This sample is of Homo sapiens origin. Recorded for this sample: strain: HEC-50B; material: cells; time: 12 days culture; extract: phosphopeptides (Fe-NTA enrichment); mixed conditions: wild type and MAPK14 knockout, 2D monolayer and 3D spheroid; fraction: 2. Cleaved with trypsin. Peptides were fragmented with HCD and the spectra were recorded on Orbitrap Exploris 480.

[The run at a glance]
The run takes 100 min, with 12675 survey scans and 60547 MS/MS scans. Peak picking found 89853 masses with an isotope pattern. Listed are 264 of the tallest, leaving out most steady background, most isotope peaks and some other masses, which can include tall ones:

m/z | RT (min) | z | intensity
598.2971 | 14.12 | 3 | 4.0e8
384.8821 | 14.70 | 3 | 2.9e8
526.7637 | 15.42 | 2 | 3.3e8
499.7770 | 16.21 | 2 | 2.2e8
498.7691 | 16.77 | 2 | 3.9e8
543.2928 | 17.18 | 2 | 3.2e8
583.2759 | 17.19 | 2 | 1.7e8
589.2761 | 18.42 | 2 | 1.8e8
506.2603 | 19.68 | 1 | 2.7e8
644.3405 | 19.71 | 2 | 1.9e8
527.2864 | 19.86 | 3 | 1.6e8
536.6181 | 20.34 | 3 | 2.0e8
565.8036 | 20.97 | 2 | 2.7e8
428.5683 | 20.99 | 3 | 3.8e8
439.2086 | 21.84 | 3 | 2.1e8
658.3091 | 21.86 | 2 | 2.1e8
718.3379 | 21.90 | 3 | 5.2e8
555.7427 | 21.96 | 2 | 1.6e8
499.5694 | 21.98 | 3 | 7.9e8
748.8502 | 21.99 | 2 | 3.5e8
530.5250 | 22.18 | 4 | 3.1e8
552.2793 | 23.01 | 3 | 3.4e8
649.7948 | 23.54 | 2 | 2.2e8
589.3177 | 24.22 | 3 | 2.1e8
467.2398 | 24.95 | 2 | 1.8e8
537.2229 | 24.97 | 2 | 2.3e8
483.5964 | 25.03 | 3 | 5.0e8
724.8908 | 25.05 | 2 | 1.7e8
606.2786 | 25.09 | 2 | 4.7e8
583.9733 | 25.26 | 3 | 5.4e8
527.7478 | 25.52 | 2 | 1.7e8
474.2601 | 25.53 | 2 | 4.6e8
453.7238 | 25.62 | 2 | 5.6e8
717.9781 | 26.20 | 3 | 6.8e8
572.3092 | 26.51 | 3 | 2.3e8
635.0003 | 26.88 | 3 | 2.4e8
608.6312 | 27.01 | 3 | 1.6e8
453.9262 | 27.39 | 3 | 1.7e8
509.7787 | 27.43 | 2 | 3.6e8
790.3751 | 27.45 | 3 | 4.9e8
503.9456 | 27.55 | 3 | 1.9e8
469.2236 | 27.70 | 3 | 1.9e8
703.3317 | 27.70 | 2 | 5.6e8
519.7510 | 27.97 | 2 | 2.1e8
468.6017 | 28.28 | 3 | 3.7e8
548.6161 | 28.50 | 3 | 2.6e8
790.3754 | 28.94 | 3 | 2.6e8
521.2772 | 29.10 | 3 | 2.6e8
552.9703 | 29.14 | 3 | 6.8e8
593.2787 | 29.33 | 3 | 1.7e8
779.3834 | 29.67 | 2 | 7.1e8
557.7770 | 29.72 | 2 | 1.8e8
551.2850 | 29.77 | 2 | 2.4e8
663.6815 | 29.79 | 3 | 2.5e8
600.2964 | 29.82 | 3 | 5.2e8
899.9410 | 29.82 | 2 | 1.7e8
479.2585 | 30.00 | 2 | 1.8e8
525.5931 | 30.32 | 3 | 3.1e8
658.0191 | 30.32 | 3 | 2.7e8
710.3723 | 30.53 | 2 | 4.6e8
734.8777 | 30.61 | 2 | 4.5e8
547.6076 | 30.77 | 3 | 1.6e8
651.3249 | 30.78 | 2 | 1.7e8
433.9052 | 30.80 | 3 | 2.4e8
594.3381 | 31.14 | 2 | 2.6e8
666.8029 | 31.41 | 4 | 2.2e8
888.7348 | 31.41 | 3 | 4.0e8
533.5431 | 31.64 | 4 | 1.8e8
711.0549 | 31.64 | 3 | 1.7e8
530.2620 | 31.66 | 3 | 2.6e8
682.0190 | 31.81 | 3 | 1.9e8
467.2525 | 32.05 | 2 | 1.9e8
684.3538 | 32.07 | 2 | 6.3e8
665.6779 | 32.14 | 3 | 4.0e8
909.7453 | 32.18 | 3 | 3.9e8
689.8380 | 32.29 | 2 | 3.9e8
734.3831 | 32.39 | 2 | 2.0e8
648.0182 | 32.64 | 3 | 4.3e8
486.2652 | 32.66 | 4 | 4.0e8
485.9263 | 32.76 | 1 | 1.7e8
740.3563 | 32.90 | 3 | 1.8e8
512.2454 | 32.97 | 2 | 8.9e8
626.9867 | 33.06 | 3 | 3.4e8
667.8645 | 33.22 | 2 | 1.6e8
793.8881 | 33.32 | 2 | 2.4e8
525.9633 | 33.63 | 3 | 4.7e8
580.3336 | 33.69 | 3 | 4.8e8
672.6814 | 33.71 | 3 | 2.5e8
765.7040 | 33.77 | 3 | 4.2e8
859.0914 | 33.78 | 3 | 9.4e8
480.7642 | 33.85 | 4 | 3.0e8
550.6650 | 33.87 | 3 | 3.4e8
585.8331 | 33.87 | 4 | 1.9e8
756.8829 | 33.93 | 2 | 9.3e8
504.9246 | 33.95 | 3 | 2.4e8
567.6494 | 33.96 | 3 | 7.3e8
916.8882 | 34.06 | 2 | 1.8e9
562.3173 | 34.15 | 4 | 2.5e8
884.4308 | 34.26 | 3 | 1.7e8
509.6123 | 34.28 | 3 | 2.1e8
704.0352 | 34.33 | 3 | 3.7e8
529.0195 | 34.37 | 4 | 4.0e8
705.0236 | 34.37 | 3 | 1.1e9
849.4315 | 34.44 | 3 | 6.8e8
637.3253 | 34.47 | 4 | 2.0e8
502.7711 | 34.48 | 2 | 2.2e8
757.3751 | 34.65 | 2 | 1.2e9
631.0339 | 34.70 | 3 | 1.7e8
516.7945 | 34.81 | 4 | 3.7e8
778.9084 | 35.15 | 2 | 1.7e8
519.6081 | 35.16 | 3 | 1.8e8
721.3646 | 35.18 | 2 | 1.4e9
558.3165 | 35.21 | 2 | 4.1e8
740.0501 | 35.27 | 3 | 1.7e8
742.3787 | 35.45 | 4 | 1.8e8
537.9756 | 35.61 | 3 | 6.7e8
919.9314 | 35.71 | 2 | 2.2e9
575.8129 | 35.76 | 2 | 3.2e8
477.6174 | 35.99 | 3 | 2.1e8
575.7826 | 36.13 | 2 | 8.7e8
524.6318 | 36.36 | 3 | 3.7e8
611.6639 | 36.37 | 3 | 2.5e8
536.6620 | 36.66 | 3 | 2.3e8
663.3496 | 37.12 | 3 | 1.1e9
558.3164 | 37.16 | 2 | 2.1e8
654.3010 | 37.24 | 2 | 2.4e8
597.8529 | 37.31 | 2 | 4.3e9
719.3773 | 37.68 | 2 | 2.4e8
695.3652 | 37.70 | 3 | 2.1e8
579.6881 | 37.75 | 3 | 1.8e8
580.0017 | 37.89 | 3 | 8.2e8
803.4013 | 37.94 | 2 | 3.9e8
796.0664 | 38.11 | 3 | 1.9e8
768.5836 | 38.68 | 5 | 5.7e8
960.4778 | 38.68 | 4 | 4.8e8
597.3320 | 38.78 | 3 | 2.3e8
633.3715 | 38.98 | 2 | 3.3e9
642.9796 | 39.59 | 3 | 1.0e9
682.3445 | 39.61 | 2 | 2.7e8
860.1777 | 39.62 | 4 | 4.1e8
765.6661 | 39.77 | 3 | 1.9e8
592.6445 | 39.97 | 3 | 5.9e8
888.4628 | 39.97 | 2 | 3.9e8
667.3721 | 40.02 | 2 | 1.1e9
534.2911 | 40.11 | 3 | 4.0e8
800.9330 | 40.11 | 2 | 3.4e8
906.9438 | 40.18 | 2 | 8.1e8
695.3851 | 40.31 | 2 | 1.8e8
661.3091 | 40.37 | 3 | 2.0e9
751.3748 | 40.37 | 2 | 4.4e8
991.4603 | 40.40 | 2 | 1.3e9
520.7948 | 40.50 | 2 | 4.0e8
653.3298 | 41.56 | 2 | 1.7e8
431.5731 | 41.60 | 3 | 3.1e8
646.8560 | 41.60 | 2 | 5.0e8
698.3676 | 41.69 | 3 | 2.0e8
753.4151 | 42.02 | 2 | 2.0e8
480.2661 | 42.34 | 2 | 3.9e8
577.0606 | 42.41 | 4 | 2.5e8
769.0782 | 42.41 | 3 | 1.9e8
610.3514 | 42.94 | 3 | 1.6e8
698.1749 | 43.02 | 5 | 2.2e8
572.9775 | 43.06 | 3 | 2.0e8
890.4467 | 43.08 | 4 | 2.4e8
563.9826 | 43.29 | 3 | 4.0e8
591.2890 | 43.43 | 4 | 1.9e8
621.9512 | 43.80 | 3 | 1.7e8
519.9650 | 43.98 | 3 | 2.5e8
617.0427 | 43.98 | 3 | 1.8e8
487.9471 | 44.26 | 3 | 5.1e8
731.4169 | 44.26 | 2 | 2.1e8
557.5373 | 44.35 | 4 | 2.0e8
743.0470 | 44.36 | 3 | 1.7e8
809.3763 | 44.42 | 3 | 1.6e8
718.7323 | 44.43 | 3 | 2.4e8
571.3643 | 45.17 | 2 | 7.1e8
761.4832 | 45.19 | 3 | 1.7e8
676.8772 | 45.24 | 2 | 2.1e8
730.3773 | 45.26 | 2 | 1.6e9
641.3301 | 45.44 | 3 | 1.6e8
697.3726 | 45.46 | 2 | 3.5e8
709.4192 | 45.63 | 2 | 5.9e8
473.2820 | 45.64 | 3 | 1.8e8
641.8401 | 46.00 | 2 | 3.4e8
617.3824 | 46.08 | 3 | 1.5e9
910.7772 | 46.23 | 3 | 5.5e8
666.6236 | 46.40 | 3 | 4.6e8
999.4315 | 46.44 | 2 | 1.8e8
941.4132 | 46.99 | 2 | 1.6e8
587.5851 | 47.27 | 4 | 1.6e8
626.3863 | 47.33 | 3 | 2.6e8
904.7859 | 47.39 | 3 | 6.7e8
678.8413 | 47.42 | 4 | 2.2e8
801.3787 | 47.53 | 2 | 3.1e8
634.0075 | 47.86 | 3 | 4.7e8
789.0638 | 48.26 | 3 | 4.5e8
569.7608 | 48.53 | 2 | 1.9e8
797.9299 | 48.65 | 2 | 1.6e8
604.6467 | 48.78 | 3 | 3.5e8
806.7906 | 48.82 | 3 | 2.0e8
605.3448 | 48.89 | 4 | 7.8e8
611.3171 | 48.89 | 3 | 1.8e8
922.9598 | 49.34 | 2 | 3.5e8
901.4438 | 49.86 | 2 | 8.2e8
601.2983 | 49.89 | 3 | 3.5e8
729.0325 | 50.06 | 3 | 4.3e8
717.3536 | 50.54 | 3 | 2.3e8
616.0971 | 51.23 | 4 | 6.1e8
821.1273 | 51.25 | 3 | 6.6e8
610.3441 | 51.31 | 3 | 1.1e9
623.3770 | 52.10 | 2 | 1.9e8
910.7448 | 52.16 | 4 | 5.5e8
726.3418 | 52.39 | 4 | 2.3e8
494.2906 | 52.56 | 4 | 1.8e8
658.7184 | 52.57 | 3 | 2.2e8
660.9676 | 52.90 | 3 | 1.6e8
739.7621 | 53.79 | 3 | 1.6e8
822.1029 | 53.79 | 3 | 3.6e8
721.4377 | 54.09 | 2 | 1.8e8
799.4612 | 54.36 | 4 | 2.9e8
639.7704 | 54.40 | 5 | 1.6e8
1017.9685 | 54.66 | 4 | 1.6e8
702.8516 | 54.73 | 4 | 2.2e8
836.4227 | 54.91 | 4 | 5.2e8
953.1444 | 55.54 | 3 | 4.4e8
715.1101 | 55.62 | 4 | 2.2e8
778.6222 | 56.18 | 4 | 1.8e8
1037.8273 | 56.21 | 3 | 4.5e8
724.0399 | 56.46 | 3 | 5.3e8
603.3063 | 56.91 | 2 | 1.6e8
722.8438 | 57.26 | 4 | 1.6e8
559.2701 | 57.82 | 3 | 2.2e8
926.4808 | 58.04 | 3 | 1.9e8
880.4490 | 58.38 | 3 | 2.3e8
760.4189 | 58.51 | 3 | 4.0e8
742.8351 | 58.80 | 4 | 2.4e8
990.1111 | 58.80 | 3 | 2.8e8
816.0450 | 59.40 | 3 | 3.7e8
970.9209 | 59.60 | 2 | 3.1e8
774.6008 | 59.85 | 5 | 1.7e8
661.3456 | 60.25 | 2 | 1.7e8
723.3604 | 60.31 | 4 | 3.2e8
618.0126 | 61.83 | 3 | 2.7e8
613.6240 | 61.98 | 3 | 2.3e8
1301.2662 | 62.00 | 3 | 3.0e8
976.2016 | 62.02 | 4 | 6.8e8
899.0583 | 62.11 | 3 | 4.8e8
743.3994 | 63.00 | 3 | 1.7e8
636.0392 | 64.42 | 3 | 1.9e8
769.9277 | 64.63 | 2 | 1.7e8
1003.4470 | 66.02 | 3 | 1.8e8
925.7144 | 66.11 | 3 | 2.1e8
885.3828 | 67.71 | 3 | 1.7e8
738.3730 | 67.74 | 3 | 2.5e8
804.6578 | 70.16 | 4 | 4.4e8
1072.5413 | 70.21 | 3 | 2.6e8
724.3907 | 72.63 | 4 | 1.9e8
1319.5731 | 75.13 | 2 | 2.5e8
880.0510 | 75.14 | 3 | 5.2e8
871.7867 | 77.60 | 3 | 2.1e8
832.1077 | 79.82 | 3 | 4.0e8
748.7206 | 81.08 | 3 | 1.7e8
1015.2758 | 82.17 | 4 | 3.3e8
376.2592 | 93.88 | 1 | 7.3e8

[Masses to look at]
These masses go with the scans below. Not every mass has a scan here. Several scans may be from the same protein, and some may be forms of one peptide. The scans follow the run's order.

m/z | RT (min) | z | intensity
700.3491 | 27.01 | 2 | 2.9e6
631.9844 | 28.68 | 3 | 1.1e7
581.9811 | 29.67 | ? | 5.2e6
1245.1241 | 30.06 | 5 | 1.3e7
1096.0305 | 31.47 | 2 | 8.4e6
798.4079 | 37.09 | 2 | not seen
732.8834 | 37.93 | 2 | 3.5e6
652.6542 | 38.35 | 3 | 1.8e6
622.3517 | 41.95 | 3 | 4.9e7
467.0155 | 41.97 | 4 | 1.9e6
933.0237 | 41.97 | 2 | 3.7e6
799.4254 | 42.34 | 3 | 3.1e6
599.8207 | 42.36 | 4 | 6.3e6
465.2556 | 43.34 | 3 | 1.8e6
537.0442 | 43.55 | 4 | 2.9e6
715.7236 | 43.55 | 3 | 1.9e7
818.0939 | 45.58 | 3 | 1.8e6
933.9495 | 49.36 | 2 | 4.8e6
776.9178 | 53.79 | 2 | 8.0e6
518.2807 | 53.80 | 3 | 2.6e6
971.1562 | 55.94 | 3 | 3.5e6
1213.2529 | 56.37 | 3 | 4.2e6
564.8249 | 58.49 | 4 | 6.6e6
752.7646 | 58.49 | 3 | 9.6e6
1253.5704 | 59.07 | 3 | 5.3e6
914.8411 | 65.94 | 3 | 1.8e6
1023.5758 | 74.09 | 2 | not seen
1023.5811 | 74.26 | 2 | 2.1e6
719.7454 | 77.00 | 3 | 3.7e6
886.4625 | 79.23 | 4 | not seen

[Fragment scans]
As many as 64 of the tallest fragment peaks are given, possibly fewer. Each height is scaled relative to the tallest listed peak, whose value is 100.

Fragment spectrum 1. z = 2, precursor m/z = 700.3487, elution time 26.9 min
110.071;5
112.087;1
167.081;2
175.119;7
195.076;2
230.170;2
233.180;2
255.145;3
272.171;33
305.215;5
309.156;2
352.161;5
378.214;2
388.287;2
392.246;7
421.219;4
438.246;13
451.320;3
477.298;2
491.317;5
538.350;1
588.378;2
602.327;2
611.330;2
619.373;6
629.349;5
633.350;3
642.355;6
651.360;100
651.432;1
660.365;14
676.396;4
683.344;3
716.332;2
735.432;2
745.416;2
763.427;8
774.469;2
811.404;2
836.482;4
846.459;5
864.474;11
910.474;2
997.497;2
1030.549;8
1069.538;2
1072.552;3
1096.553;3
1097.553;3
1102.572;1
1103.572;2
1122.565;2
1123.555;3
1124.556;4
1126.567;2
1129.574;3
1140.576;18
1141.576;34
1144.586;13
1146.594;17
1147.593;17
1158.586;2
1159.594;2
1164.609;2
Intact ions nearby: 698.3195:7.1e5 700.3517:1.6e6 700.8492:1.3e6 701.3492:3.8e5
Hits:
1) [TMTpro]-SVQGSTPS[Phospho]PR (prob. 0.99)
From: E3 SUMO-protein ligase RanBP2 (RANBP2, P49792)
Identified fragments:
y(1): 175.119
y(2): 272.171
b(1): 392.246
b(2): 491.317
b(3): 619.373
b(4): 676.396
b(5): 763.427
b(6): 864.474
y(2)-NH3: 255.145
y(4)-H3PO4: 438.246
y(7)-H3PO4: 683.344
y(8)-H3PO4: 811.404
y(9)-H3PO4: 910.474
b(5)-H2O: 745.416
b(6)-H2O: 846.459
b(8)-H3PO4: 1030.549
a(5): 735.432
a(6): 836.482
precursor-H3PO4²⁺: 651.360
immonium R-NH3: 112.087
intact tag: 305.215

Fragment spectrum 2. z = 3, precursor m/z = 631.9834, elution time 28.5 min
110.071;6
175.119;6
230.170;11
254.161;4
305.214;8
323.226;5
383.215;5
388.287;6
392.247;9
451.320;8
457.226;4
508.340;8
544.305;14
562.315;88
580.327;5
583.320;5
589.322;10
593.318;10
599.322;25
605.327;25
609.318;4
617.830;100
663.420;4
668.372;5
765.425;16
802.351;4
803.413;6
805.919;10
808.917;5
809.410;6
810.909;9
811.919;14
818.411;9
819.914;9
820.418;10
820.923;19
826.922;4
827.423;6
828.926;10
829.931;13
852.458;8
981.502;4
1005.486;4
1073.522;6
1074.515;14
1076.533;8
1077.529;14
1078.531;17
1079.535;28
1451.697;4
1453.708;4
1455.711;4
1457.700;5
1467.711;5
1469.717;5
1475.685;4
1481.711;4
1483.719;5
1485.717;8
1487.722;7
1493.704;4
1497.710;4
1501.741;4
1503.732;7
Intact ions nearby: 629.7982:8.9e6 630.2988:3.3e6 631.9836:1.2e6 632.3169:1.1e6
Hits:
1) [TMTpro]-SST[Phospho]PRESPC[Carbamidomethyl]GK[TMTpro] (prob. 0.95)
From: E3 SUMO-protein ligase RanBP2 (RANBP2, P49792) (or a close relative)
Identified fragments:
y(1): 451.320
y(2): 508.340
y(3): 668.372
y(4): 765.425
y(4)²⁺: 383.215
y(5): 852.458
y(6): 981.502
y(8)²⁺: 617.830
b(1): 392.247
b(5)²⁺: 457.226
y(8)-NH3²⁺: 609.318
b(3)-H3PO4: 562.315
precursor-H3PO4³⁺: 599.322
int. PR: 254.161
intact tag: 305.214

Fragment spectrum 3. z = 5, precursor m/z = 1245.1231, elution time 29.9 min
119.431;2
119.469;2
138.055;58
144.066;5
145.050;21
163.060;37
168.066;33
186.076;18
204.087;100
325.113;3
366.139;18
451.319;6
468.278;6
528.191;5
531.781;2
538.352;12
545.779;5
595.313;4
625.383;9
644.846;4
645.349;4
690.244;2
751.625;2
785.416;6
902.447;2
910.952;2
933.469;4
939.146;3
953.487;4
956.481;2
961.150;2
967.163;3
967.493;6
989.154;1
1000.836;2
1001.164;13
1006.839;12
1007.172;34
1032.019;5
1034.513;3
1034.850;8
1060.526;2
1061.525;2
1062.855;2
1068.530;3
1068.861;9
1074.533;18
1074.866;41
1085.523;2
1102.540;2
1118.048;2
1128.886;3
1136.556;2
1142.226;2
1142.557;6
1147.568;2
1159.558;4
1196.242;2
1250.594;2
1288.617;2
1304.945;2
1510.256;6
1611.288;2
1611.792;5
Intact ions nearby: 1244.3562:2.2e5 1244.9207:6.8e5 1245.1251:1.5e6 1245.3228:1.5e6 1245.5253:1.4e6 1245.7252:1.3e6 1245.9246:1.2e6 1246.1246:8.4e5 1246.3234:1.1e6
Hits:
1) [TMTpro]-YPHNHHVVNNTLEGNC[Carbamidomethyl]SSK[TMTpro], glycosylated (about 3406 Da of glycan, composition uncertain) (prob. 0.90)
From: N-acetylglucosamine-6-sulfatase (GNS, P15586)
Identified fragments:
y(1): 451.319
y(2): 538.352
y(3): 625.383
y(4): 785.416
y(6): 956.481
y(7): 1085.523
b(1): 468.278
b(5): 953.487
b(6)²⁺: 545.779
b(7)²⁺: 595.313
b(8)²⁺: 644.846
HexNAc fragment oxonium: 138.055
HexNAc fragment oxonium: 144.066
HexNAc-2H2O oxonium: 168.066
HexNAc-H2O oxonium: 186.076
HexNAc oxonium: 204.087
HexHexNAc oxonium: 366.139
Hex2HexNAc oxonium: 528.191
Y0³⁺: 939.146
Y1³⁺: 1006.839
Y2³⁺: 1074.533
Y2²⁺: 1611.288
b(8)²⁺ M+1: 645.349
Y1³⁺ M+1: 1007.172
Y2³⁺ M+1: 1074.866
Y2²⁺ M+1: 1611.792

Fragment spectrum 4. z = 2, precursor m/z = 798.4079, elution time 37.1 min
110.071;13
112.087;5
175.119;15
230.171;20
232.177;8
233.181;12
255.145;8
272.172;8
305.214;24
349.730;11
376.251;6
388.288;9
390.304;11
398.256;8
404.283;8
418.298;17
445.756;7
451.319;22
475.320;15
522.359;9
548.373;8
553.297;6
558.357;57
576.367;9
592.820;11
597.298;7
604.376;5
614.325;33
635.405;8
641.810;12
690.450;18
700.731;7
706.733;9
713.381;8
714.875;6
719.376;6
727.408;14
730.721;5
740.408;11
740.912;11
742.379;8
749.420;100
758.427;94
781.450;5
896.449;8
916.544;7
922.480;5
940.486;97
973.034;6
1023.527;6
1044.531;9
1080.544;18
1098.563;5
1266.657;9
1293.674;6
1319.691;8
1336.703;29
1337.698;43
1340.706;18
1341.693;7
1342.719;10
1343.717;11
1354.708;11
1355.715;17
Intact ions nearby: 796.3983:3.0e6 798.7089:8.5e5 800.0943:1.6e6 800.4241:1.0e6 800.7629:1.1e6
Hits:
1) [TMTpro]-LGT[Phospho]PTQPGSTPR (prob. 0.98)
From: Nucleoporin NUP35 (NUP35, Q8NFH5)
Identified fragments:
y(1): 175.119
y(2): 272.172
y(6): 614.325
y(7): 742.379
y(9): 940.486
b(1): 418.298
b(2): 475.320
y(2)-NH3: 255.145
y(6)-NH3: 597.298
y(9)-H2O: 922.480
y(10)-H3PO4: 1023.527
y(11)-H3PO4: 1080.544
b(3)-H3PO4: 558.357
a(1): 390.304
precursor-H3PO4²⁺: 749.420
immonium R-NH3: 112.087
intact tag: 305.214

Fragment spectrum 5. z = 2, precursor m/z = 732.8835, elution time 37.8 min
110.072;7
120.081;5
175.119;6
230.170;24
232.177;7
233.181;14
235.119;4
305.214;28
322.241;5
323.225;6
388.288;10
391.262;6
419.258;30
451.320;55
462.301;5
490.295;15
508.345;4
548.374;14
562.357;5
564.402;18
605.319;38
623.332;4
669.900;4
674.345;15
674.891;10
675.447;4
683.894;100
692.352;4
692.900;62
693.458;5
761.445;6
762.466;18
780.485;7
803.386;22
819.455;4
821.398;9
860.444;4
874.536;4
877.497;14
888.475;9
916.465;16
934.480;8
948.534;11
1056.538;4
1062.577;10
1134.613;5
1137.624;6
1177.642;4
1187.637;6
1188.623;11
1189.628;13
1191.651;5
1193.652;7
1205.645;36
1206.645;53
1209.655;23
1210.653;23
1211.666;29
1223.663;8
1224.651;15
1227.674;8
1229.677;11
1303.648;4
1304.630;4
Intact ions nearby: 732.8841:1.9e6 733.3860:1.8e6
Hits:
1) [TMTpro]-NADS[Phospho]EIK[TMTpro] (prob. 0.99)
From: E3 SUMO-protein ligase RanBP2 (RANBP2, P49792) (or a close relative)
Identified fragments:
y(1): 451.320
y(2): 564.402
y(4): 860.444
b(1): 419.258
b(2): 490.295
b(3): 605.319
y(4)-H3PO4: 762.466
y(5)-H3PO4: 877.497
y(6)-H3PO4: 948.534
b(4)-H3PO4: 674.345
b(5)-H3PO4: 803.386
b(6)-H3PO4: 916.465
a(1): 391.262
a(2): 462.301
precursor-H3PO4²⁺: 683.894
intact tag: 305.214

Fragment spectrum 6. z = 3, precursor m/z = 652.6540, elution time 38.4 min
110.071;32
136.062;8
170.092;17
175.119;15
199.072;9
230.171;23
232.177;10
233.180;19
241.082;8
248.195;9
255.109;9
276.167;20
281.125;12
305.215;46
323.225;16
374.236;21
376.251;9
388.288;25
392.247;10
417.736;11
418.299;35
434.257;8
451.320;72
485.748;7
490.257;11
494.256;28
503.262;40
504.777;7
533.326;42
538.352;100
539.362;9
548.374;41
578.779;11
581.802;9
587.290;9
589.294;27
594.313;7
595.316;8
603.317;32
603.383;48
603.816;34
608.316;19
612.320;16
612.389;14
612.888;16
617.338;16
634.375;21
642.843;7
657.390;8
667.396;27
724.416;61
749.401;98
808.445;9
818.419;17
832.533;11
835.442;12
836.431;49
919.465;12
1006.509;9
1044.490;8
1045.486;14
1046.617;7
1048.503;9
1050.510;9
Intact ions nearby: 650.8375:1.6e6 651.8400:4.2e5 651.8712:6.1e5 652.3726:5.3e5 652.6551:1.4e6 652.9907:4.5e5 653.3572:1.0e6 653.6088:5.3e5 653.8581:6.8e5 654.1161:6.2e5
Hits:
1) [TMTpro]-IDTDSTS[Phospho]QGESK[TMTpro] (prob. 0.80)
2) [TMTpro]-IDTDST[Phospho]SQGESK[TMTpro] (prob. 0.15)
3) [TMTpro]-IDTDS[Phospho]TSQGESK[TMTpro] (prob. 0.05)
The doubt is over which residue is modified.
From: E3 SUMO-protein ligase RanBP2 (RANBP2, P49792)
Identified fragments for the first candidate:
y(1): 451.320
y(2): 538.352
y(3): 667.396
y(4): 724.416
b(1): 418.299
b(2): 533.326
b(3): 634.375
b(4): 749.401
b(5): 836.431
y(5)-NH3: 835.442
y(5)-H2O²⁺: 417.736
b(5)-H2O: 818.419
b(6)-H2O: 919.465
b(7)-H3PO4: 1006.509
intact tag: 305.215

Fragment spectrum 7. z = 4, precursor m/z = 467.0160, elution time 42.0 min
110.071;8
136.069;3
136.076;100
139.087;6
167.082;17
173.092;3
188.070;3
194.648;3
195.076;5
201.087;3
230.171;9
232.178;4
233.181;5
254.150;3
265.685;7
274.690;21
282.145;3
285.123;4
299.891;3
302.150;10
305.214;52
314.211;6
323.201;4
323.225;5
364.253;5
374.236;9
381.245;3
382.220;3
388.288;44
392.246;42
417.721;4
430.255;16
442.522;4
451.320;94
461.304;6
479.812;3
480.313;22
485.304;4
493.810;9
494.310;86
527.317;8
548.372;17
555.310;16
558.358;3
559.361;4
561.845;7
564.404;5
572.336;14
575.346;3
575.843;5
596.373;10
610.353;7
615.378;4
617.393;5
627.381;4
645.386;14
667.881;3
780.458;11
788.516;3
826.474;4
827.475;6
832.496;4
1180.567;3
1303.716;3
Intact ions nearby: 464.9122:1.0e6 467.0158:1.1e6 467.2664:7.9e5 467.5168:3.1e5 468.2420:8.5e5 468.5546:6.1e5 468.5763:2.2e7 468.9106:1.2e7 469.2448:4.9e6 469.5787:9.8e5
Hits:
1) [TMTpro]-SYK[TMTpro]YS[Phospho]PK[TMTpro] (prob. 0.99)
From: E3 SUMO-protein ligase RanBP2 (RANBP2, P49792) (or a close relative)
Identified fragments:
y(1): 451.320
y(2): 548.372
y(2)²⁺: 274.690
b(1): 392.246
b(2): 555.310
b(3)²⁺: 494.310
b(4)²⁺: 575.843
y(3)-H3PO4: 617.393
y(4)-H3PO4: 780.458
b(3)-H2O²⁺: 485.304
b(5)-H3PO4²⁺: 610.353
a(1): 364.253
a(2): 527.317
precursor-H3PO4⁴⁺: 442.522
int. YK[TMTpro]: 596.373
immonium Y: 136.076
intact tag: 305.214

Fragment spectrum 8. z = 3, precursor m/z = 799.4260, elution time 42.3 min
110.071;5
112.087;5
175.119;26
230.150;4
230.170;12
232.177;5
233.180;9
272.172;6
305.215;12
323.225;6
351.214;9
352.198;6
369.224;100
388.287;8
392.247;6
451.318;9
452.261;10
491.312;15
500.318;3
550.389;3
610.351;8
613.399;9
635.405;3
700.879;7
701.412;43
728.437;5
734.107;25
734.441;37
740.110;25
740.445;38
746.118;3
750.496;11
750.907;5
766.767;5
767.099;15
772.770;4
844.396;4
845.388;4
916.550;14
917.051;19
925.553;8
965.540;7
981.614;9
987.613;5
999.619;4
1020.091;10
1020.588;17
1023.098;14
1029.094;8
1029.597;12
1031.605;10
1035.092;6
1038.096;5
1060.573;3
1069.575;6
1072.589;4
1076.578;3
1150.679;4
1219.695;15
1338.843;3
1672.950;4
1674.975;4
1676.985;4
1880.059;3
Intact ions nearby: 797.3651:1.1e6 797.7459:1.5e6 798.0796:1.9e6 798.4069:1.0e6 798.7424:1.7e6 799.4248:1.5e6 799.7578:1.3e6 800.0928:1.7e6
Hits:
1) [TMTpro]-SYK[TMTpro]YS[Phospho]PK[TMTpro]T[Phospho]PPR (prob. 0.99)
From: E3 SUMO-protein ligase RanBP2 (RANBP2, P49792) (or a close relative)
Identified fragments:
y(1): 175.119
y(2): 272.172
y(3): 369.224
b(1): 392.247
b(3): 987.613
b(4): 1150.679
y(3)-H2O: 351.214
y(3)-NH3: 352.198
y(4)-H3PO4: 452.261
y(6)-H3PO4: 981.614
y(6)-H3PO4²⁺: 491.312
b(5)-H3PO4: 1219.695
b(5)-H3PO4²⁺: 610.351
b(8)-H3PO4²⁺: 965.540
precursor-H3PO4³⁺: 766.767
immonium R-NH3: 112.087
intact tag: 305.215

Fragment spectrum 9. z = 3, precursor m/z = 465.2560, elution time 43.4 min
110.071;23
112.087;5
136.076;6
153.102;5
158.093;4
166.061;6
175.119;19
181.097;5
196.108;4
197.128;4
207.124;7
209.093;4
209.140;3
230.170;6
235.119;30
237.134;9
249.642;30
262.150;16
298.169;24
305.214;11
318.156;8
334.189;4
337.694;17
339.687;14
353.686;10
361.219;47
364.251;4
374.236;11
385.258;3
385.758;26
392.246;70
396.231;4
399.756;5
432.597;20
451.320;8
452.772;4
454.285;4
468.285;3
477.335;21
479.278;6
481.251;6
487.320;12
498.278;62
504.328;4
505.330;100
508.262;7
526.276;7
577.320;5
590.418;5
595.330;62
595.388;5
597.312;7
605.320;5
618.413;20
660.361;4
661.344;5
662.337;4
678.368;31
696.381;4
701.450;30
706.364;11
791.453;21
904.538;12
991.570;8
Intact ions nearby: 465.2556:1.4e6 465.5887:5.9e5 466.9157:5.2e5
Hits:
1) [TMTpro]-SLIT[Phospho]PHVSR (prob. 0.99)
From: E3 SUMO-protein ligase RanBP2 (RANBP2, P49792) (or a close relative)
Identified fragments:
y(1): 175.119
y(2): 262.150
y(3): 361.219
y(4): 498.278
y(4)²⁺: 249.642
y(5): 595.330
y(5)²⁺: 298.169
b(1): 392.246
b(2): 505.330
b(3): 618.413
y(1)-NH3: 158.093
y(4)-NH3: 481.251
y(5)-H2O: 577.320
y(6)-H3PO4: 678.368
y(6)-H3PO4²⁺: 339.687
y(7)-H3PO4: 791.453
y(7)-H3PO4²⁺: 396.231
y(8)-H3PO4: 904.538
y(8)-H3PO4²⁺: 452.772
b(2)-H2O: 487.320
b(4)-H3PO4: 701.450
b(6)-H3PO4²⁺: 468.285
a(1): 364.251
a(2): 477.335
a(3): 590.418
precursor-H3PO4³⁺: 432.597
int. PH-CO: 207.124
int. HV-CO: 209.140
int. PH: 235.119
int. HV: 237.134
int. PHV: 334.189
immonium H: 110.071
immonium R-NH3: 112.087
intact tag: 305.214

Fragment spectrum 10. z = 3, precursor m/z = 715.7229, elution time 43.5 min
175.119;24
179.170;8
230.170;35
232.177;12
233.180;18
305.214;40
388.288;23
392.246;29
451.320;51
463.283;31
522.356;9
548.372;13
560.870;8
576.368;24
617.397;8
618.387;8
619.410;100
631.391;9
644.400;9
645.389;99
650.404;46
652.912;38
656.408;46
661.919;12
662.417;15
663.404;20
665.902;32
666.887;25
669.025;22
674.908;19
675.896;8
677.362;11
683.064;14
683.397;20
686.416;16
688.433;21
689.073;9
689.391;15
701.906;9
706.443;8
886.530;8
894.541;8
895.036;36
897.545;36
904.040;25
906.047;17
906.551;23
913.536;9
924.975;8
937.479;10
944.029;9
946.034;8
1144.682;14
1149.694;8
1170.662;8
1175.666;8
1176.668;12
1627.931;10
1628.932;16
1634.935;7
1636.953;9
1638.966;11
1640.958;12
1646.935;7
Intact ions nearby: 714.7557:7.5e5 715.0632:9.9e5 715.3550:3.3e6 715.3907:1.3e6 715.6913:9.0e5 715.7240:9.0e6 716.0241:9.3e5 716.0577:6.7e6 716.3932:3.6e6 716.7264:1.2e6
Hits:
1) [TMTpro]-SALS[Phospho]PSK[TMTpro]S[Phospho]PAK[TMTpro] (prob. 0.95)
From: E3 SUMO-protein ligase RanBP2 (RANBP2, P49792) (or a close relative)
Identified fragments:
y(1): 451.320
y(2): 522.356
y(3): 619.410
y(7)²⁺: 701.906
b(1): 392.246
b(2): 463.283
b(3): 576.368
y(4)-H3PO4: 688.433
y(5)-H3PO4²⁺: 560.870
y(7)-H3PO4²⁺: 652.912
b(4)-H3PO4: 645.389
b(7)-H3PO4²⁺: 631.391
a(3): 548.372
precursor-H3PO4³⁺: 683.064
int. PSK[TMTpro]: 617.397
intact tag: 305.214
precursor-H3PO4³⁺ M+1: 683.397

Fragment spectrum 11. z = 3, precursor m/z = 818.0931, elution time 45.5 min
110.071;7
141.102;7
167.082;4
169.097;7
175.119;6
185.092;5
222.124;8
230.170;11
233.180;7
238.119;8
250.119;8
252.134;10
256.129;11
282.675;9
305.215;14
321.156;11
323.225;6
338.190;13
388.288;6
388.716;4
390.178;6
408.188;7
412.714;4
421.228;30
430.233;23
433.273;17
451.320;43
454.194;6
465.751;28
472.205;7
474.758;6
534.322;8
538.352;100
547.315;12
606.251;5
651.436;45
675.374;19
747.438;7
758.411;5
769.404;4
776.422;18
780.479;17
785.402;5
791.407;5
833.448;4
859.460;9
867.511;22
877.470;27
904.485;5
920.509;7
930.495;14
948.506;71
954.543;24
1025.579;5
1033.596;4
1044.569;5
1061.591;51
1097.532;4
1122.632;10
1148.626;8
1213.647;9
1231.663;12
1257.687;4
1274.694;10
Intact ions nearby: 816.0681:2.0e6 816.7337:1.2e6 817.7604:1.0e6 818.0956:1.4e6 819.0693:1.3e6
Hits:
1) [TMTpro]-QNQTTAIST[Phospho]PASSEISK[TMTpro] as its M+1 isotope (prob. 0.95)
From: E3 SUMO-protein ligase RanBP2 (RANBP2, P49792)
Identified fragments:
y(1): 451.320
y(2): 538.352
y(3): 651.436
y(4): 780.479
y(5): 867.511
y(6): 954.543
y(7): 1025.579
y(8): 1122.632
b(1): 433.273
b(2): 547.315
b(3): 675.374
b(4): 776.422
b(5): 877.470
b(6): 948.506
b(7): 1061.591
b(8): 1148.626
b(4)-H2O: 758.411
b(5)-H2O: 859.460
b(6)-H2O: 930.495
b(7)-NH3: 1044.569
b(9)-H3PO4: 1231.663
a(6): 920.509
a(7): 1033.596
int. PA-CO: 141.102
int. PA: 169.097
int. PAS-H2O: 238.119
int. PAS: 256.129
int. PASSE: 472.205
intact tag: 305.215

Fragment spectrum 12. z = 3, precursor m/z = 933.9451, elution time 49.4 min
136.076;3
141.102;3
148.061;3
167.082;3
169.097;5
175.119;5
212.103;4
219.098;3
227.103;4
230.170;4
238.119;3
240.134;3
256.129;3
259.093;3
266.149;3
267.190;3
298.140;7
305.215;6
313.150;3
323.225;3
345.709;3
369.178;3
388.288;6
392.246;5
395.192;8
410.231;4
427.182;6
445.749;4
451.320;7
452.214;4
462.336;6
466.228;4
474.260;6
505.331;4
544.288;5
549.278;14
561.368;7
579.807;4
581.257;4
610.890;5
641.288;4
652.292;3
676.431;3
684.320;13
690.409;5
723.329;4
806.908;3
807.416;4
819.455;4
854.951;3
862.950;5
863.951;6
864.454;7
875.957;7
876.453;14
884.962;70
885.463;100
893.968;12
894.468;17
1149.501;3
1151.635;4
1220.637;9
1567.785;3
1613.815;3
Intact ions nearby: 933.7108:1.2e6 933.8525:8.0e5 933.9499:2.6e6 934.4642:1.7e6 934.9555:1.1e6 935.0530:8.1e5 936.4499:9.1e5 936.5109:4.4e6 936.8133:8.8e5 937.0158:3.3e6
Hits: no confident match

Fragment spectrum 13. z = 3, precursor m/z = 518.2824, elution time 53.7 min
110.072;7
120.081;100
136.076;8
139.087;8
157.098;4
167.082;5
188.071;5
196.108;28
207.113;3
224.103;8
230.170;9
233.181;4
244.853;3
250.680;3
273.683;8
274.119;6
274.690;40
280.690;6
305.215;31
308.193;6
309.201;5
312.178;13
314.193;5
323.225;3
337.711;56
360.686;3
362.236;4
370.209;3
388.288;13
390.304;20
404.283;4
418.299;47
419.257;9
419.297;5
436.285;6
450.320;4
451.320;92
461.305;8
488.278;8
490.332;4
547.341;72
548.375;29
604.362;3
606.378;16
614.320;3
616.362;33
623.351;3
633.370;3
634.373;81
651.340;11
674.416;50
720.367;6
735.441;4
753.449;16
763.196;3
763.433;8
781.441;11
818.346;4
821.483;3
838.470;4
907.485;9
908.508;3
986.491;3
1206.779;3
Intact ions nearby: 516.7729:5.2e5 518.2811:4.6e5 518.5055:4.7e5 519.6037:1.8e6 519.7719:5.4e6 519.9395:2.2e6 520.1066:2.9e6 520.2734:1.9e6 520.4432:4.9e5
Hits:
1) [TMTpro]-IESFGS[Phospho]PK[TMTpro] (prob. 0.99)
From: E3 SUMO-protein ligase RanBP2 (RANBP2, P49792)
Identified fragments:
y(1): 451.320
y(2): 548.375
y(2)²⁺: 274.690
b(1): 418.299
b(2): 547.341
b(3): 634.373
b(4): 781.441
b(5): 838.470
y(3)-H3PO4²⁺: 309.201
y(4)-H3PO4: 674.416
y(4)-H3PO4²⁺: 337.711
y(5)-H3PO4: 821.483
y(6)-H3PO4: 908.508
b(3)-H2O: 616.362
b(4)-H2O: 763.433
b(6)-H3PO4: 907.485
a(1): 390.304
a(3): 606.378
a(4): 753.449
immonium F: 120.081
intact tag: 305.215

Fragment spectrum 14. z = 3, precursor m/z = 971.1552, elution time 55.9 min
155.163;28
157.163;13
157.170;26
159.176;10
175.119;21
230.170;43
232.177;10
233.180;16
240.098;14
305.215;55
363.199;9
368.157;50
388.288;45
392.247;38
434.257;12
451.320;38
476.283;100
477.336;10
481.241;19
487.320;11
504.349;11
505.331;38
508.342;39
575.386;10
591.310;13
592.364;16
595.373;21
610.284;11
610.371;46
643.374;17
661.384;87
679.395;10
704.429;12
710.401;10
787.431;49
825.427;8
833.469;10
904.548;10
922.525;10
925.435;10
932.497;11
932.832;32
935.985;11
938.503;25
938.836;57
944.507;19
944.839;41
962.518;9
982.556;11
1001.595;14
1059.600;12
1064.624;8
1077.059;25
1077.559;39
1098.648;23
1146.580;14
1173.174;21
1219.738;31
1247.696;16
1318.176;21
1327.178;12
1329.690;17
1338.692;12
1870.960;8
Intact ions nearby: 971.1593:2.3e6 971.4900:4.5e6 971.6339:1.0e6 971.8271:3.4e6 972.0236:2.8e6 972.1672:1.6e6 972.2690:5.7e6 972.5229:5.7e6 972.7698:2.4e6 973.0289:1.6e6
Hits:
1) [TMTpro]-SISS[Phospho]PSVSSETMDK[TMTpro]PVDLSTR (prob. 0.95)
From: E3 SUMO-protein ligase RanBP2 (RANBP2, P49792)
Identified fragments:
y(1): 175.119
y(3): 363.199
y(4): 476.283
y(5): 591.310
y(7): 787.431
y(8): 1219.738
y(8)²⁺: 610.371
y(17)²⁺: 1077.059
b(1): 392.247
b(2): 505.331
b(3): 592.364
b(2)-H2O: 487.320
b(4)-H3PO4: 661.384
b(6)-H2O: 925.435
a(2): 477.336
precursor-H3PO4³⁺: 938.503
intact tag: 305.215
precursor-H3PO4³⁺ M+1: 938.836
y(17)²⁺ M+1: 1077.559

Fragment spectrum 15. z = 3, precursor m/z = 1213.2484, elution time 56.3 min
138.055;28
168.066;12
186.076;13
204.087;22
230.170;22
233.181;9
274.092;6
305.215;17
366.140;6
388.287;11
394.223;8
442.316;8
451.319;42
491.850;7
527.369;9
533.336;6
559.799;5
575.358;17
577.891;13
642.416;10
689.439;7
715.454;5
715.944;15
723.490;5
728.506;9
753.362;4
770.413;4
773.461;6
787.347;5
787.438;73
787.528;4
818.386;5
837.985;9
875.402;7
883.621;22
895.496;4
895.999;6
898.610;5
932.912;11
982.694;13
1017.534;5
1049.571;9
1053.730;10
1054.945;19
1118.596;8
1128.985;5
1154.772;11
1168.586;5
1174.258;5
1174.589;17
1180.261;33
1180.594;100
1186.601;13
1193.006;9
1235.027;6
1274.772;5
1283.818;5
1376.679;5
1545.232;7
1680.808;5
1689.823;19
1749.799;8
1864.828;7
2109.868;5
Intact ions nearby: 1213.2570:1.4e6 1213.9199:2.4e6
Hits:
1) [TMTpro]-NRPDYVS[Phospho]EEEEDDEDFETAVK[TMTpro]K[TMTpro] as its M+1 isotope (prob. 0.99)
From: E3 SUMO-protein ligase RanBP2 (RANBP2, P49792)
Identified fragments:
y(1): 451.319
y(2): 883.621
y(2)²⁺: 442.316
y(3): 982.694
y(3)²⁺: 491.850
y(4): 1053.730
y(4)²⁺: 527.369
y(5): 1154.772
y(5)²⁺: 577.891
y(6): 1283.818
y(6)²⁺: 642.416
y(7)²⁺: 715.944
y(8)²⁺: 773.461
y(9)²⁺: 837.985
y(10)²⁺: 895.496
y(12)²⁺: 1017.534
b(2): 575.358
b(4): 787.438
b(4)²⁺: 394.223
b(6): 1049.571
b(4)-NH3: 770.413
b(7)-H3PO4: 1118.596
b(7)-H3PO4²⁺: 559.799
b(9)-H3PO4: 1376.679
b(10)-H3PO4²⁺: 753.362
b(12)-H3PO4: 1749.799
b(12)-H3PO4²⁺: 875.402
b(13)-H3PO4: 1864.828
b(13)-H3PO4²⁺: 932.912
b(15)-H3PO4²⁺: 1054.945
b(17)-H3PO4²⁺: 1193.006
precursor-H3PO4³⁺: 1180.261
intact tag: 305.215
y(10)²⁺ M+1: 895.999
precursor-H3PO4³⁺ M+1: 1180.594

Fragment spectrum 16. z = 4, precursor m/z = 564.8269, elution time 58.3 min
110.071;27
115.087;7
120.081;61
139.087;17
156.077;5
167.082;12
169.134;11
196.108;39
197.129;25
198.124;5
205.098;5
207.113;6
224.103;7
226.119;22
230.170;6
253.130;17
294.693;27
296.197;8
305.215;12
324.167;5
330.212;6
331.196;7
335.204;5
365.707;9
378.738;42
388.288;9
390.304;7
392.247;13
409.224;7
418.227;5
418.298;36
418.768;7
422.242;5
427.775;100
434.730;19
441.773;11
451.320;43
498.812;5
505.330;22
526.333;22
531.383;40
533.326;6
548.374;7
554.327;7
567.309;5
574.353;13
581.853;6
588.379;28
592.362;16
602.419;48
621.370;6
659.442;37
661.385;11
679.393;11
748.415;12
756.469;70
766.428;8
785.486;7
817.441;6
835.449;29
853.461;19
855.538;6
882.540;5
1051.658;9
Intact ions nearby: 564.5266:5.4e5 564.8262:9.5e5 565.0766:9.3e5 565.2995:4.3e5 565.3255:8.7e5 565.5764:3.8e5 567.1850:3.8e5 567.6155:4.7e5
Hits:
1) [TMTpro]-LLAGGS[Phospho]PPQPVVPAHK[TMTpro] (prob. 0.99)
From: Nucleoporin NUP35 (NUP35, Q8NFH5)
Identified fragments:
y(1): 451.320
y(2): 588.379
y(2)²⁺: 294.693
y(3)²⁺: 330.212
y(4): 756.469
y(4)²⁺: 378.738
y(5): 855.538
y(7): 1051.658
y(7)²⁺: 526.333
b(1): 418.298
b(2): 531.383
b(3): 602.419
b(4): 659.442
y(8)-NH3²⁺: 581.853
b(6)-H3PO4: 785.486
b(7)-H3PO4: 882.540
a(1): 390.304
int. PV-CO: 169.134
int. PV: 197.129
int. PQ-CO: 198.124
int. PQ: 226.119
int. PVV: 296.197
int. PQPV: 422.242
immonium H: 110.071
intact tag: 305.215

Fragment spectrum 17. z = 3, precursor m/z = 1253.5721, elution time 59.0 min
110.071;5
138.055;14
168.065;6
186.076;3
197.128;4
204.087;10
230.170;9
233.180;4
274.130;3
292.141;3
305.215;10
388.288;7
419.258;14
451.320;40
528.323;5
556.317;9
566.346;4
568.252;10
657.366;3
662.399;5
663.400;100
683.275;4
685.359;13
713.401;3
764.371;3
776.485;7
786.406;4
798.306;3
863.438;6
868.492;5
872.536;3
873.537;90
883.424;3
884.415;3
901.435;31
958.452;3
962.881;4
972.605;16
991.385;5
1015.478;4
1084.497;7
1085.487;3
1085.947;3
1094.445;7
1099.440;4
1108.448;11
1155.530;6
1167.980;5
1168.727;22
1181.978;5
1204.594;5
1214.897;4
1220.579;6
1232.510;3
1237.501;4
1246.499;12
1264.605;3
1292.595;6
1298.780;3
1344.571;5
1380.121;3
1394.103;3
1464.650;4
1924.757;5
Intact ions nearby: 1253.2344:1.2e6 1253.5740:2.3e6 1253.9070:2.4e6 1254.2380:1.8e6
Hits:
1) [TMTpro]-NHETDGGS[Phospho]AHGDDDDDGPHFEPVVPLPDK[TMTpro] as its M+1 isotope (prob. 0.99)
From: E3 SUMO-protein ligase RanBP2 (RANBP2, P49792)
Identified fragments:
y(1): 451.320
y(2): 566.346
y(3): 663.400
y(4): 776.485
y(5): 873.537
y(6): 972.605
y(8): 1168.727
y(13)²⁺: 868.492
b(1): 419.258
b(2): 556.317
b(3): 685.359
b(4): 786.406
b(5): 901.435
b(6): 958.452
b(7): 1015.478
b(5)-H2O: 883.424
b(5)-NH3: 884.415
b(8)-H3PO4: 1084.497
b(9)-H3PO4: 1155.530
b(10)-H3PO4: 1292.595
b(12)-H3PO4: 1464.650
b(16)-H3PO4: 1924.757
b(16)-H3PO4²⁺: 962.881
b(17)-H3PO4²⁺: 991.385
b(19)-H3PO4²⁺: 1108.448
b(20)-H3PO4²⁺: 1181.978
b(21)-H3PO4²⁺: 1246.499
b(23)-H3PO4²⁺: 1344.571
b(24)-H3PO4²⁺: 1394.103
a(2): 528.323
a(3): 657.366
precursor-H3PO4³⁺: 1220.579
int. PV: 197.128
int. GPH: 292.141
immonium H: 110.071
intact tag: 305.215

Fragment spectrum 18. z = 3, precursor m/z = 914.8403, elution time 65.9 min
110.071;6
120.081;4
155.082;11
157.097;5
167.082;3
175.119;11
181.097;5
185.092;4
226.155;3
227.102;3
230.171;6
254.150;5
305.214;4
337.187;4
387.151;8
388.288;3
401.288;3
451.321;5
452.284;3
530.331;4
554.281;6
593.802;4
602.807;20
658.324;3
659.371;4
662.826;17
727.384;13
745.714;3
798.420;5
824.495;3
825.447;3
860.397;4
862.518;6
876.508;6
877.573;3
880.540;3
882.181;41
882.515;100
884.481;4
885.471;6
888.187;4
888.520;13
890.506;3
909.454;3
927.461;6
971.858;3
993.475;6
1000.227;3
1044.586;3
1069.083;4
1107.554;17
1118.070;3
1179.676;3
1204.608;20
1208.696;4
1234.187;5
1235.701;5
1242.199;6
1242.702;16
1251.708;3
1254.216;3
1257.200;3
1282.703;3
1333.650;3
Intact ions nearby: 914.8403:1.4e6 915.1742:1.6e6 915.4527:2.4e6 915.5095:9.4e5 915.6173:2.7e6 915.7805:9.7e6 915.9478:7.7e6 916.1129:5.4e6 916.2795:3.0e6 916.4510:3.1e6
Hits:
1) [TMTpro]-K[TMTpro]AS[Phospho]SRLENLGIPEEELLR (prob. 0.65)
2) [TMTpro]-K[TMTpro]ASS[Phospho]RLENLGIPEEELLR (prob. 0.20)
The doubt is over which residue is modified.
From: Protein Dr1 (DR1, Q01658)
Identified fragments for the first candidate:
y(1): 175.119
y(3): 401.288
y(4): 530.331
y(5): 659.371
y(7): 885.471
y(11): 1282.703
y(15)²⁺: 884.481
b(3)-H3PO4: 877.573
b(11)-H3PO4²⁺: 880.540
precursor-H3PO4³⁺: 882.181
intact tag: 305.214
precursor-H3PO4³⁺ M+1: 882.515

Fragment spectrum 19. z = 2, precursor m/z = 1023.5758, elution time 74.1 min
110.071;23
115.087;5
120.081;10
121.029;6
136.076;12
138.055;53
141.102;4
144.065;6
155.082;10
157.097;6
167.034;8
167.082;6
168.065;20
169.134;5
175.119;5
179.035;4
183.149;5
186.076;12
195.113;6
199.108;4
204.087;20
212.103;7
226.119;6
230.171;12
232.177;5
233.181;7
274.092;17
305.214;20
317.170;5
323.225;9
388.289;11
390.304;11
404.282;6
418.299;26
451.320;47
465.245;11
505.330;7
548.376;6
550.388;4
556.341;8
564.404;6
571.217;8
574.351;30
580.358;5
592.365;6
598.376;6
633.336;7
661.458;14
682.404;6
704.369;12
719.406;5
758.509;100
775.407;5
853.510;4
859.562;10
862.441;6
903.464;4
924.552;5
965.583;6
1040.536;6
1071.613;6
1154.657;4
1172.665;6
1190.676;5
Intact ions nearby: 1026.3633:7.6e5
Hits:
1) [TMTpro]-LSSPS[Phospho]LAFTPPIK[TMTpro] (prob. 0.55)
2) [TMTpro]-LSS[Phospho]PSLAFTPPIK[TMTpro] (prob. 0.45)
The doubt is over which residue is modified.
From: Nucleoporin NUP35 (NUP35, Q8NFH5)
Identified fragments for the first candidate:
y(1): 451.320
y(2): 564.404
y(3): 661.458
y(4): 758.509
y(5): 859.562
b(1): 418.299
b(2): 505.330
b(3): 592.365
b(7): 1040.536
b(3)-H2O: 574.351
b(9)-H3PO4: 1190.676
a(1): 390.304
immonium F: 120.081
intact tag: 305.214

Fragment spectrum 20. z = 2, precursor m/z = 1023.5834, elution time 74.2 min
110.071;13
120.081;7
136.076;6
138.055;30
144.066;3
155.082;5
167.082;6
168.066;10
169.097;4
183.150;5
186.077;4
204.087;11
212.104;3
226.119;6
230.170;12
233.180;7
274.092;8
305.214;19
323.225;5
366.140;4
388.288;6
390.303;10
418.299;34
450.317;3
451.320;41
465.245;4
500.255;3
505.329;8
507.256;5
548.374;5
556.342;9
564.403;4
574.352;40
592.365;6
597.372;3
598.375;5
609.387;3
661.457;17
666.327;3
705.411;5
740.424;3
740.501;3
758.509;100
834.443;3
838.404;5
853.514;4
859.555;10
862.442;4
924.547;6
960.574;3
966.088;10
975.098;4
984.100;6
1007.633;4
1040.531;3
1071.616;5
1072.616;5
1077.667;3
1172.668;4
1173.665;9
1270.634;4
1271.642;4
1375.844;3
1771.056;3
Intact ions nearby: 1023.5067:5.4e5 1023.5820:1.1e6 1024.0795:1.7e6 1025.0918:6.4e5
Hits:
1) [TMTpro]-LSS[Phospho]PSLAFTPPIK[TMTpro] (prob. 0.70)
2) [TMTpro]-LSSPS[Phospho]LAFTPPIK[TMTpro] (prob. 0.25)
The doubt is over which residue is modified.
From: Nucleoporin NUP35 (NUP35, Q8NFH5)
Identified fragments for the first candidate:
y(1): 451.320
y(2): 564.403
y(3): 661.457
y(4): 758.509
y(5): 859.555
y(7): 1077.667
b(1): 418.299
b(2): 505.329
b(7): 1040.531
y(4)-H2O: 740.501
b(3)-H3PO4: 574.352
b(5)-H2O: 838.404
b(9)-H2O: 1270.634
a(1): 390.303
immonium F: 120.081
intact tag: 305.214
b(9)-H2O M+1: 1271.642

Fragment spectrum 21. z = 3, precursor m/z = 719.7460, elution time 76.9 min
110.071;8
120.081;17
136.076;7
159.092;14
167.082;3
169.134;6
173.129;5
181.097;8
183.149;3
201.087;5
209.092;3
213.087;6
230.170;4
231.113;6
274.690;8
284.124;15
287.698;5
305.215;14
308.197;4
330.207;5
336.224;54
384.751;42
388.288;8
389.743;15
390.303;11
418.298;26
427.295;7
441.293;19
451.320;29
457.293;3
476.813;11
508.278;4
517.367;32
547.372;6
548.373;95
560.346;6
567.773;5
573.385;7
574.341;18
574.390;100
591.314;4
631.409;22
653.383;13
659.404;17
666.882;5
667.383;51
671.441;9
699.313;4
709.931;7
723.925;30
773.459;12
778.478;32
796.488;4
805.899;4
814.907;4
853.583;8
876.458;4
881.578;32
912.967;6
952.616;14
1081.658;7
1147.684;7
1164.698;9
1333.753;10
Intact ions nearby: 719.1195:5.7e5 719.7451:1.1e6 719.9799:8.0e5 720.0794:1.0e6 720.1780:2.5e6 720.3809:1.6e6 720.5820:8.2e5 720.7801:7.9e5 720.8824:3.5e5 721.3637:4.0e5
Hits:
1) [TMTpro]-LVGPPLAETVFT[Phospho]PK[TMTpro] (prob. 0.99)
From: E3 SUMO-protein ligase RanBP2 (RANBP2, P49792)
Identified fragments:
y(1): 451.320
y(2): 548.373
y(2)²⁺: 274.690
y(4): 876.458
b(1): 418.298
b(2): 517.367
b(3): 574.390
b(4): 671.441
b(6): 881.578
b(7): 952.616
b(8): 1081.658
y(3)-H3PO4: 631.409
y(4)-H3PO4: 778.478
y(4)-H3PO4²⁺: 389.743
b(9)-H2O: 1164.698
a(1): 390.303
a(6): 853.583
int. AE: 201.087
int. PPL: 308.197
int. PPLAE: 508.278
immonium F: 120.081
intact tag: 305.215

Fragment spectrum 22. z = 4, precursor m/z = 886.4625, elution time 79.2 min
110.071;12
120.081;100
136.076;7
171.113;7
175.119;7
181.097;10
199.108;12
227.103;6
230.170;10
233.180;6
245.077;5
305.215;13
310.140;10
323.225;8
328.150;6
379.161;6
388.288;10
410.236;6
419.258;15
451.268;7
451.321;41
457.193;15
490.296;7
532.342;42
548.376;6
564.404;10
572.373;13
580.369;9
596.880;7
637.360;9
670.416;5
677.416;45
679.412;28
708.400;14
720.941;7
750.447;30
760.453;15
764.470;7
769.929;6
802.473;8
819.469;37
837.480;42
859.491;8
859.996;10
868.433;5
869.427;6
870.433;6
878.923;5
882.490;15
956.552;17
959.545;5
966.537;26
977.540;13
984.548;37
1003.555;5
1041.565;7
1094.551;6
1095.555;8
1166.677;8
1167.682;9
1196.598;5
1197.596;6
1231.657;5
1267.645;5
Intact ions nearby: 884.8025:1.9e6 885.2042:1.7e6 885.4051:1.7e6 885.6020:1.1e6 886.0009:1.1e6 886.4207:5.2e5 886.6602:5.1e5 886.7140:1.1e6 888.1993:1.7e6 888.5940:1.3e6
Hits:
1) [TMTpro]-NLFASFPTEESSINYTFK[TMTpro]T[Phospho]PEK[TMTpro] (prob. 0.99)
From: E3 SUMO-protein ligase RanBP2 (RANBP2, P49792)
Identified fragments:
y(1): 451.321
y(2): 580.369
y(3): 677.416
y(7)²⁺: 769.929
b(1): 419.258
b(2): 532.342
b(3): 679.412
b(4): 750.447
b(5): 837.480
b(6): 984.548
y(4)-H3PO4: 760.453
y(5)-H3PO4²⁺: 596.880
y(5)-NH3²⁺: 637.360
y(6)-H3PO4²⁺: 670.416
y(7)-H3PO4²⁺: 720.941
y(8)-H3PO4²⁺: 802.473
y(9)-H3PO4²⁺: 859.491
y(11)-H3PO4²⁺: 959.545
b(5)-H2O: 819.469
b(6)-H2O: 966.537
a(6): 956.552
int. PT-CO: 171.113
int. PT-H2O: 181.097
int. PT: 199.108
int. PE: 227.103
int. PTE-H2O: 310.140
int. PTE: 328.150
int. NYT: 379.161
int. PTEE: 457.193
immonium F: 120.081
immonium Y: 136.076
intact tag: 305.215
y(9)-H3PO4²⁺ M+1: 859.996
Looks chimeric with: [TMTpro]-NAFAC[Carbamidomethyl]FDEEATGTIQEDYLR [z=3] - y(1) 175.119, y(3) 451.268, b(2) 490.296, b(4) 708.400, b(5) 868.433, y(9) 1094.551

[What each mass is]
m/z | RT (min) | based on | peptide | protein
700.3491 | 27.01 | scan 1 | [TMTpro]-SVQGSTPS[Phospho]PR | RANBP2
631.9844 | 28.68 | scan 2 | [TMTpro]-SST[Phospho]PRESPC[Carbamidomethyl]GK[TMTpro] | RANBP2 (or a close relative)
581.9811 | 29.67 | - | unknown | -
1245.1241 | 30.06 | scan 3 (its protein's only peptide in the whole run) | [TMTpro]-YPHNHHVVNNTLEGNC[Carbamidomethyl]SSK[TMTpro] carrying about 3406 Da of N-glycan of unsettled composition | GNS (rests on one peptide)
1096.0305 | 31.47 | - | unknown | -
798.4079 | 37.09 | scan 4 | [TMTpro]-LGT[Phospho]PTQPGSTPR | NUP35
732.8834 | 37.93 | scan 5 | [TMTpro]-NADS[Phospho]EIK[TMTpro] | RANBP2 (or a close relative)
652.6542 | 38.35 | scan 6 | [TMTpro]-IDTDSTS[Phospho]QGESK[TMTpro] (site uncertain) | RANBP2
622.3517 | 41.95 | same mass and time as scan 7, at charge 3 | [TMTpro]-SYK[TMTpro]YS[Phospho]PK[TMTpro] | RANBP2 (or a close relative)
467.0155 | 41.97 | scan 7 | [TMTpro]-SYK[TMTpro]YS[Phospho]PK[TMTpro] | RANBP2 (or a close relative)
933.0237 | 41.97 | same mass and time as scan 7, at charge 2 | [TMTpro]-SYK[TMTpro]YS[Phospho]PK[TMTpro] | RANBP2 (or a close relative)
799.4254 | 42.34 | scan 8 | [TMTpro]-SYK[TMTpro]YS[Phospho]PK[TMTpro]T[Phospho]PPR | RANBP2 (or a close relative)
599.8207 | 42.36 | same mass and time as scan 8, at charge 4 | [TMTpro]-SYK[TMTpro]YS[Phospho]PK[TMTpro]T[Phospho]PPR | RANBP2 (or a close relative)
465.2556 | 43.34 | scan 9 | [TMTpro]-SLIT[Phospho]PHVSR | RANBP2 (or a close relative)
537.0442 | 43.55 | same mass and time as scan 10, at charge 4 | [TMTpro]-SALS[Phospho]PSK[TMTpro]S[Phospho]PAK[TMTpro] | RANBP2 (or a close relative)
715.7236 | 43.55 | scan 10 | [TMTpro]-SALS[Phospho]PSK[TMTpro]S[Phospho]PAK[TMTpro] | RANBP2 (or a close relative)
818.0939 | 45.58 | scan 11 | [TMTpro]-QNQTTAIST[Phospho]PASSEISK[TMTpro] as its M+1 isotope | RANBP2
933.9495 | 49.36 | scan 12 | unknown | -
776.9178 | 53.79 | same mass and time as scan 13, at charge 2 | [TMTpro]-IESFGS[Phospho]PK[TMTpro] | RANBP2
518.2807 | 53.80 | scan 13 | [TMTpro]-IESFGS[Phospho]PK[TMTpro] | RANBP2
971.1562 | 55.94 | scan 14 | [TMTpro]-SISS[Phospho]PSVSSETMDK[TMTpro]PVDLSTR | RANBP2
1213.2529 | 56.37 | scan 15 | [TMTpro]-NRPDYVS[Phospho]EEEEDDEDFETAVK[TMTpro]K[TMTpro] as its M+1 isotope | RANBP2
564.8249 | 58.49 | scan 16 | [TMTpro]-LLAGGS[Phospho]PPQPVVPAHK[TMTpro] | NUP35
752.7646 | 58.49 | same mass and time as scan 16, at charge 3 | [TMTpro]-LLAGGS[Phospho]PPQPVVPAHK[TMTpro] | NUP35
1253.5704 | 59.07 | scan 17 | [TMTpro]-NHETDGGS[Phospho]AHGDDDDDGPHFEPVVPLPDK[TMTpro] as its M+1 isotope | RANBP2
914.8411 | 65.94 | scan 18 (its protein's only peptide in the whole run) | [TMTpro]-K[TMTpro]AS[Phospho]SRLENLGIPEEELLR (site uncertain) | DR1 (rests on one peptide)
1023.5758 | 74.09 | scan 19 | [TMTpro]-LSSPS[Phospho]LAFTPPIK[TMTpro] (site uncertain) | NUP35
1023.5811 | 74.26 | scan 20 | [TMTpro]-LSS[Phospho]PSLAFTPPIK[TMTpro] (site uncertain) | NUP35
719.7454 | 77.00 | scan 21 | [TMTpro]-LVGPPLAETVFT[Phospho]PK[TMTpro] | RANBP2
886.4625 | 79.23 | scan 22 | [TMTpro]-NLFASFPTEESSINYTFK[TMTpro]T[Phospho]PEK[TMTpro] | RANBP2

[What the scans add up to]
- Scans 1, 2, 5, 6, 7, 8, 9, 10, 11, 13, 14, 15, 17, 21 and 22: 15 peptides of E3 SUMO-protein ligase RanBP2 (RANBP2, P49792). These scans cover residues 14-23, 770-776, 792-802, 1153-1181, 1385-1398, 1753-1769, 2273-2283, 2447-2466, 2595-2616, 2662-2683, 2802-2822, 2825-2836 and 3202-3209 of its 3224 residues. 6 of the peptides could also come from a close relative.
- Scans 4, 16, 19 and 20: 3 peptides of Nucleoporin NUP35 (NUP35, Q8NFH5). These scans cover residues 68-83, 257-269 and 271-282 of its 326 residues.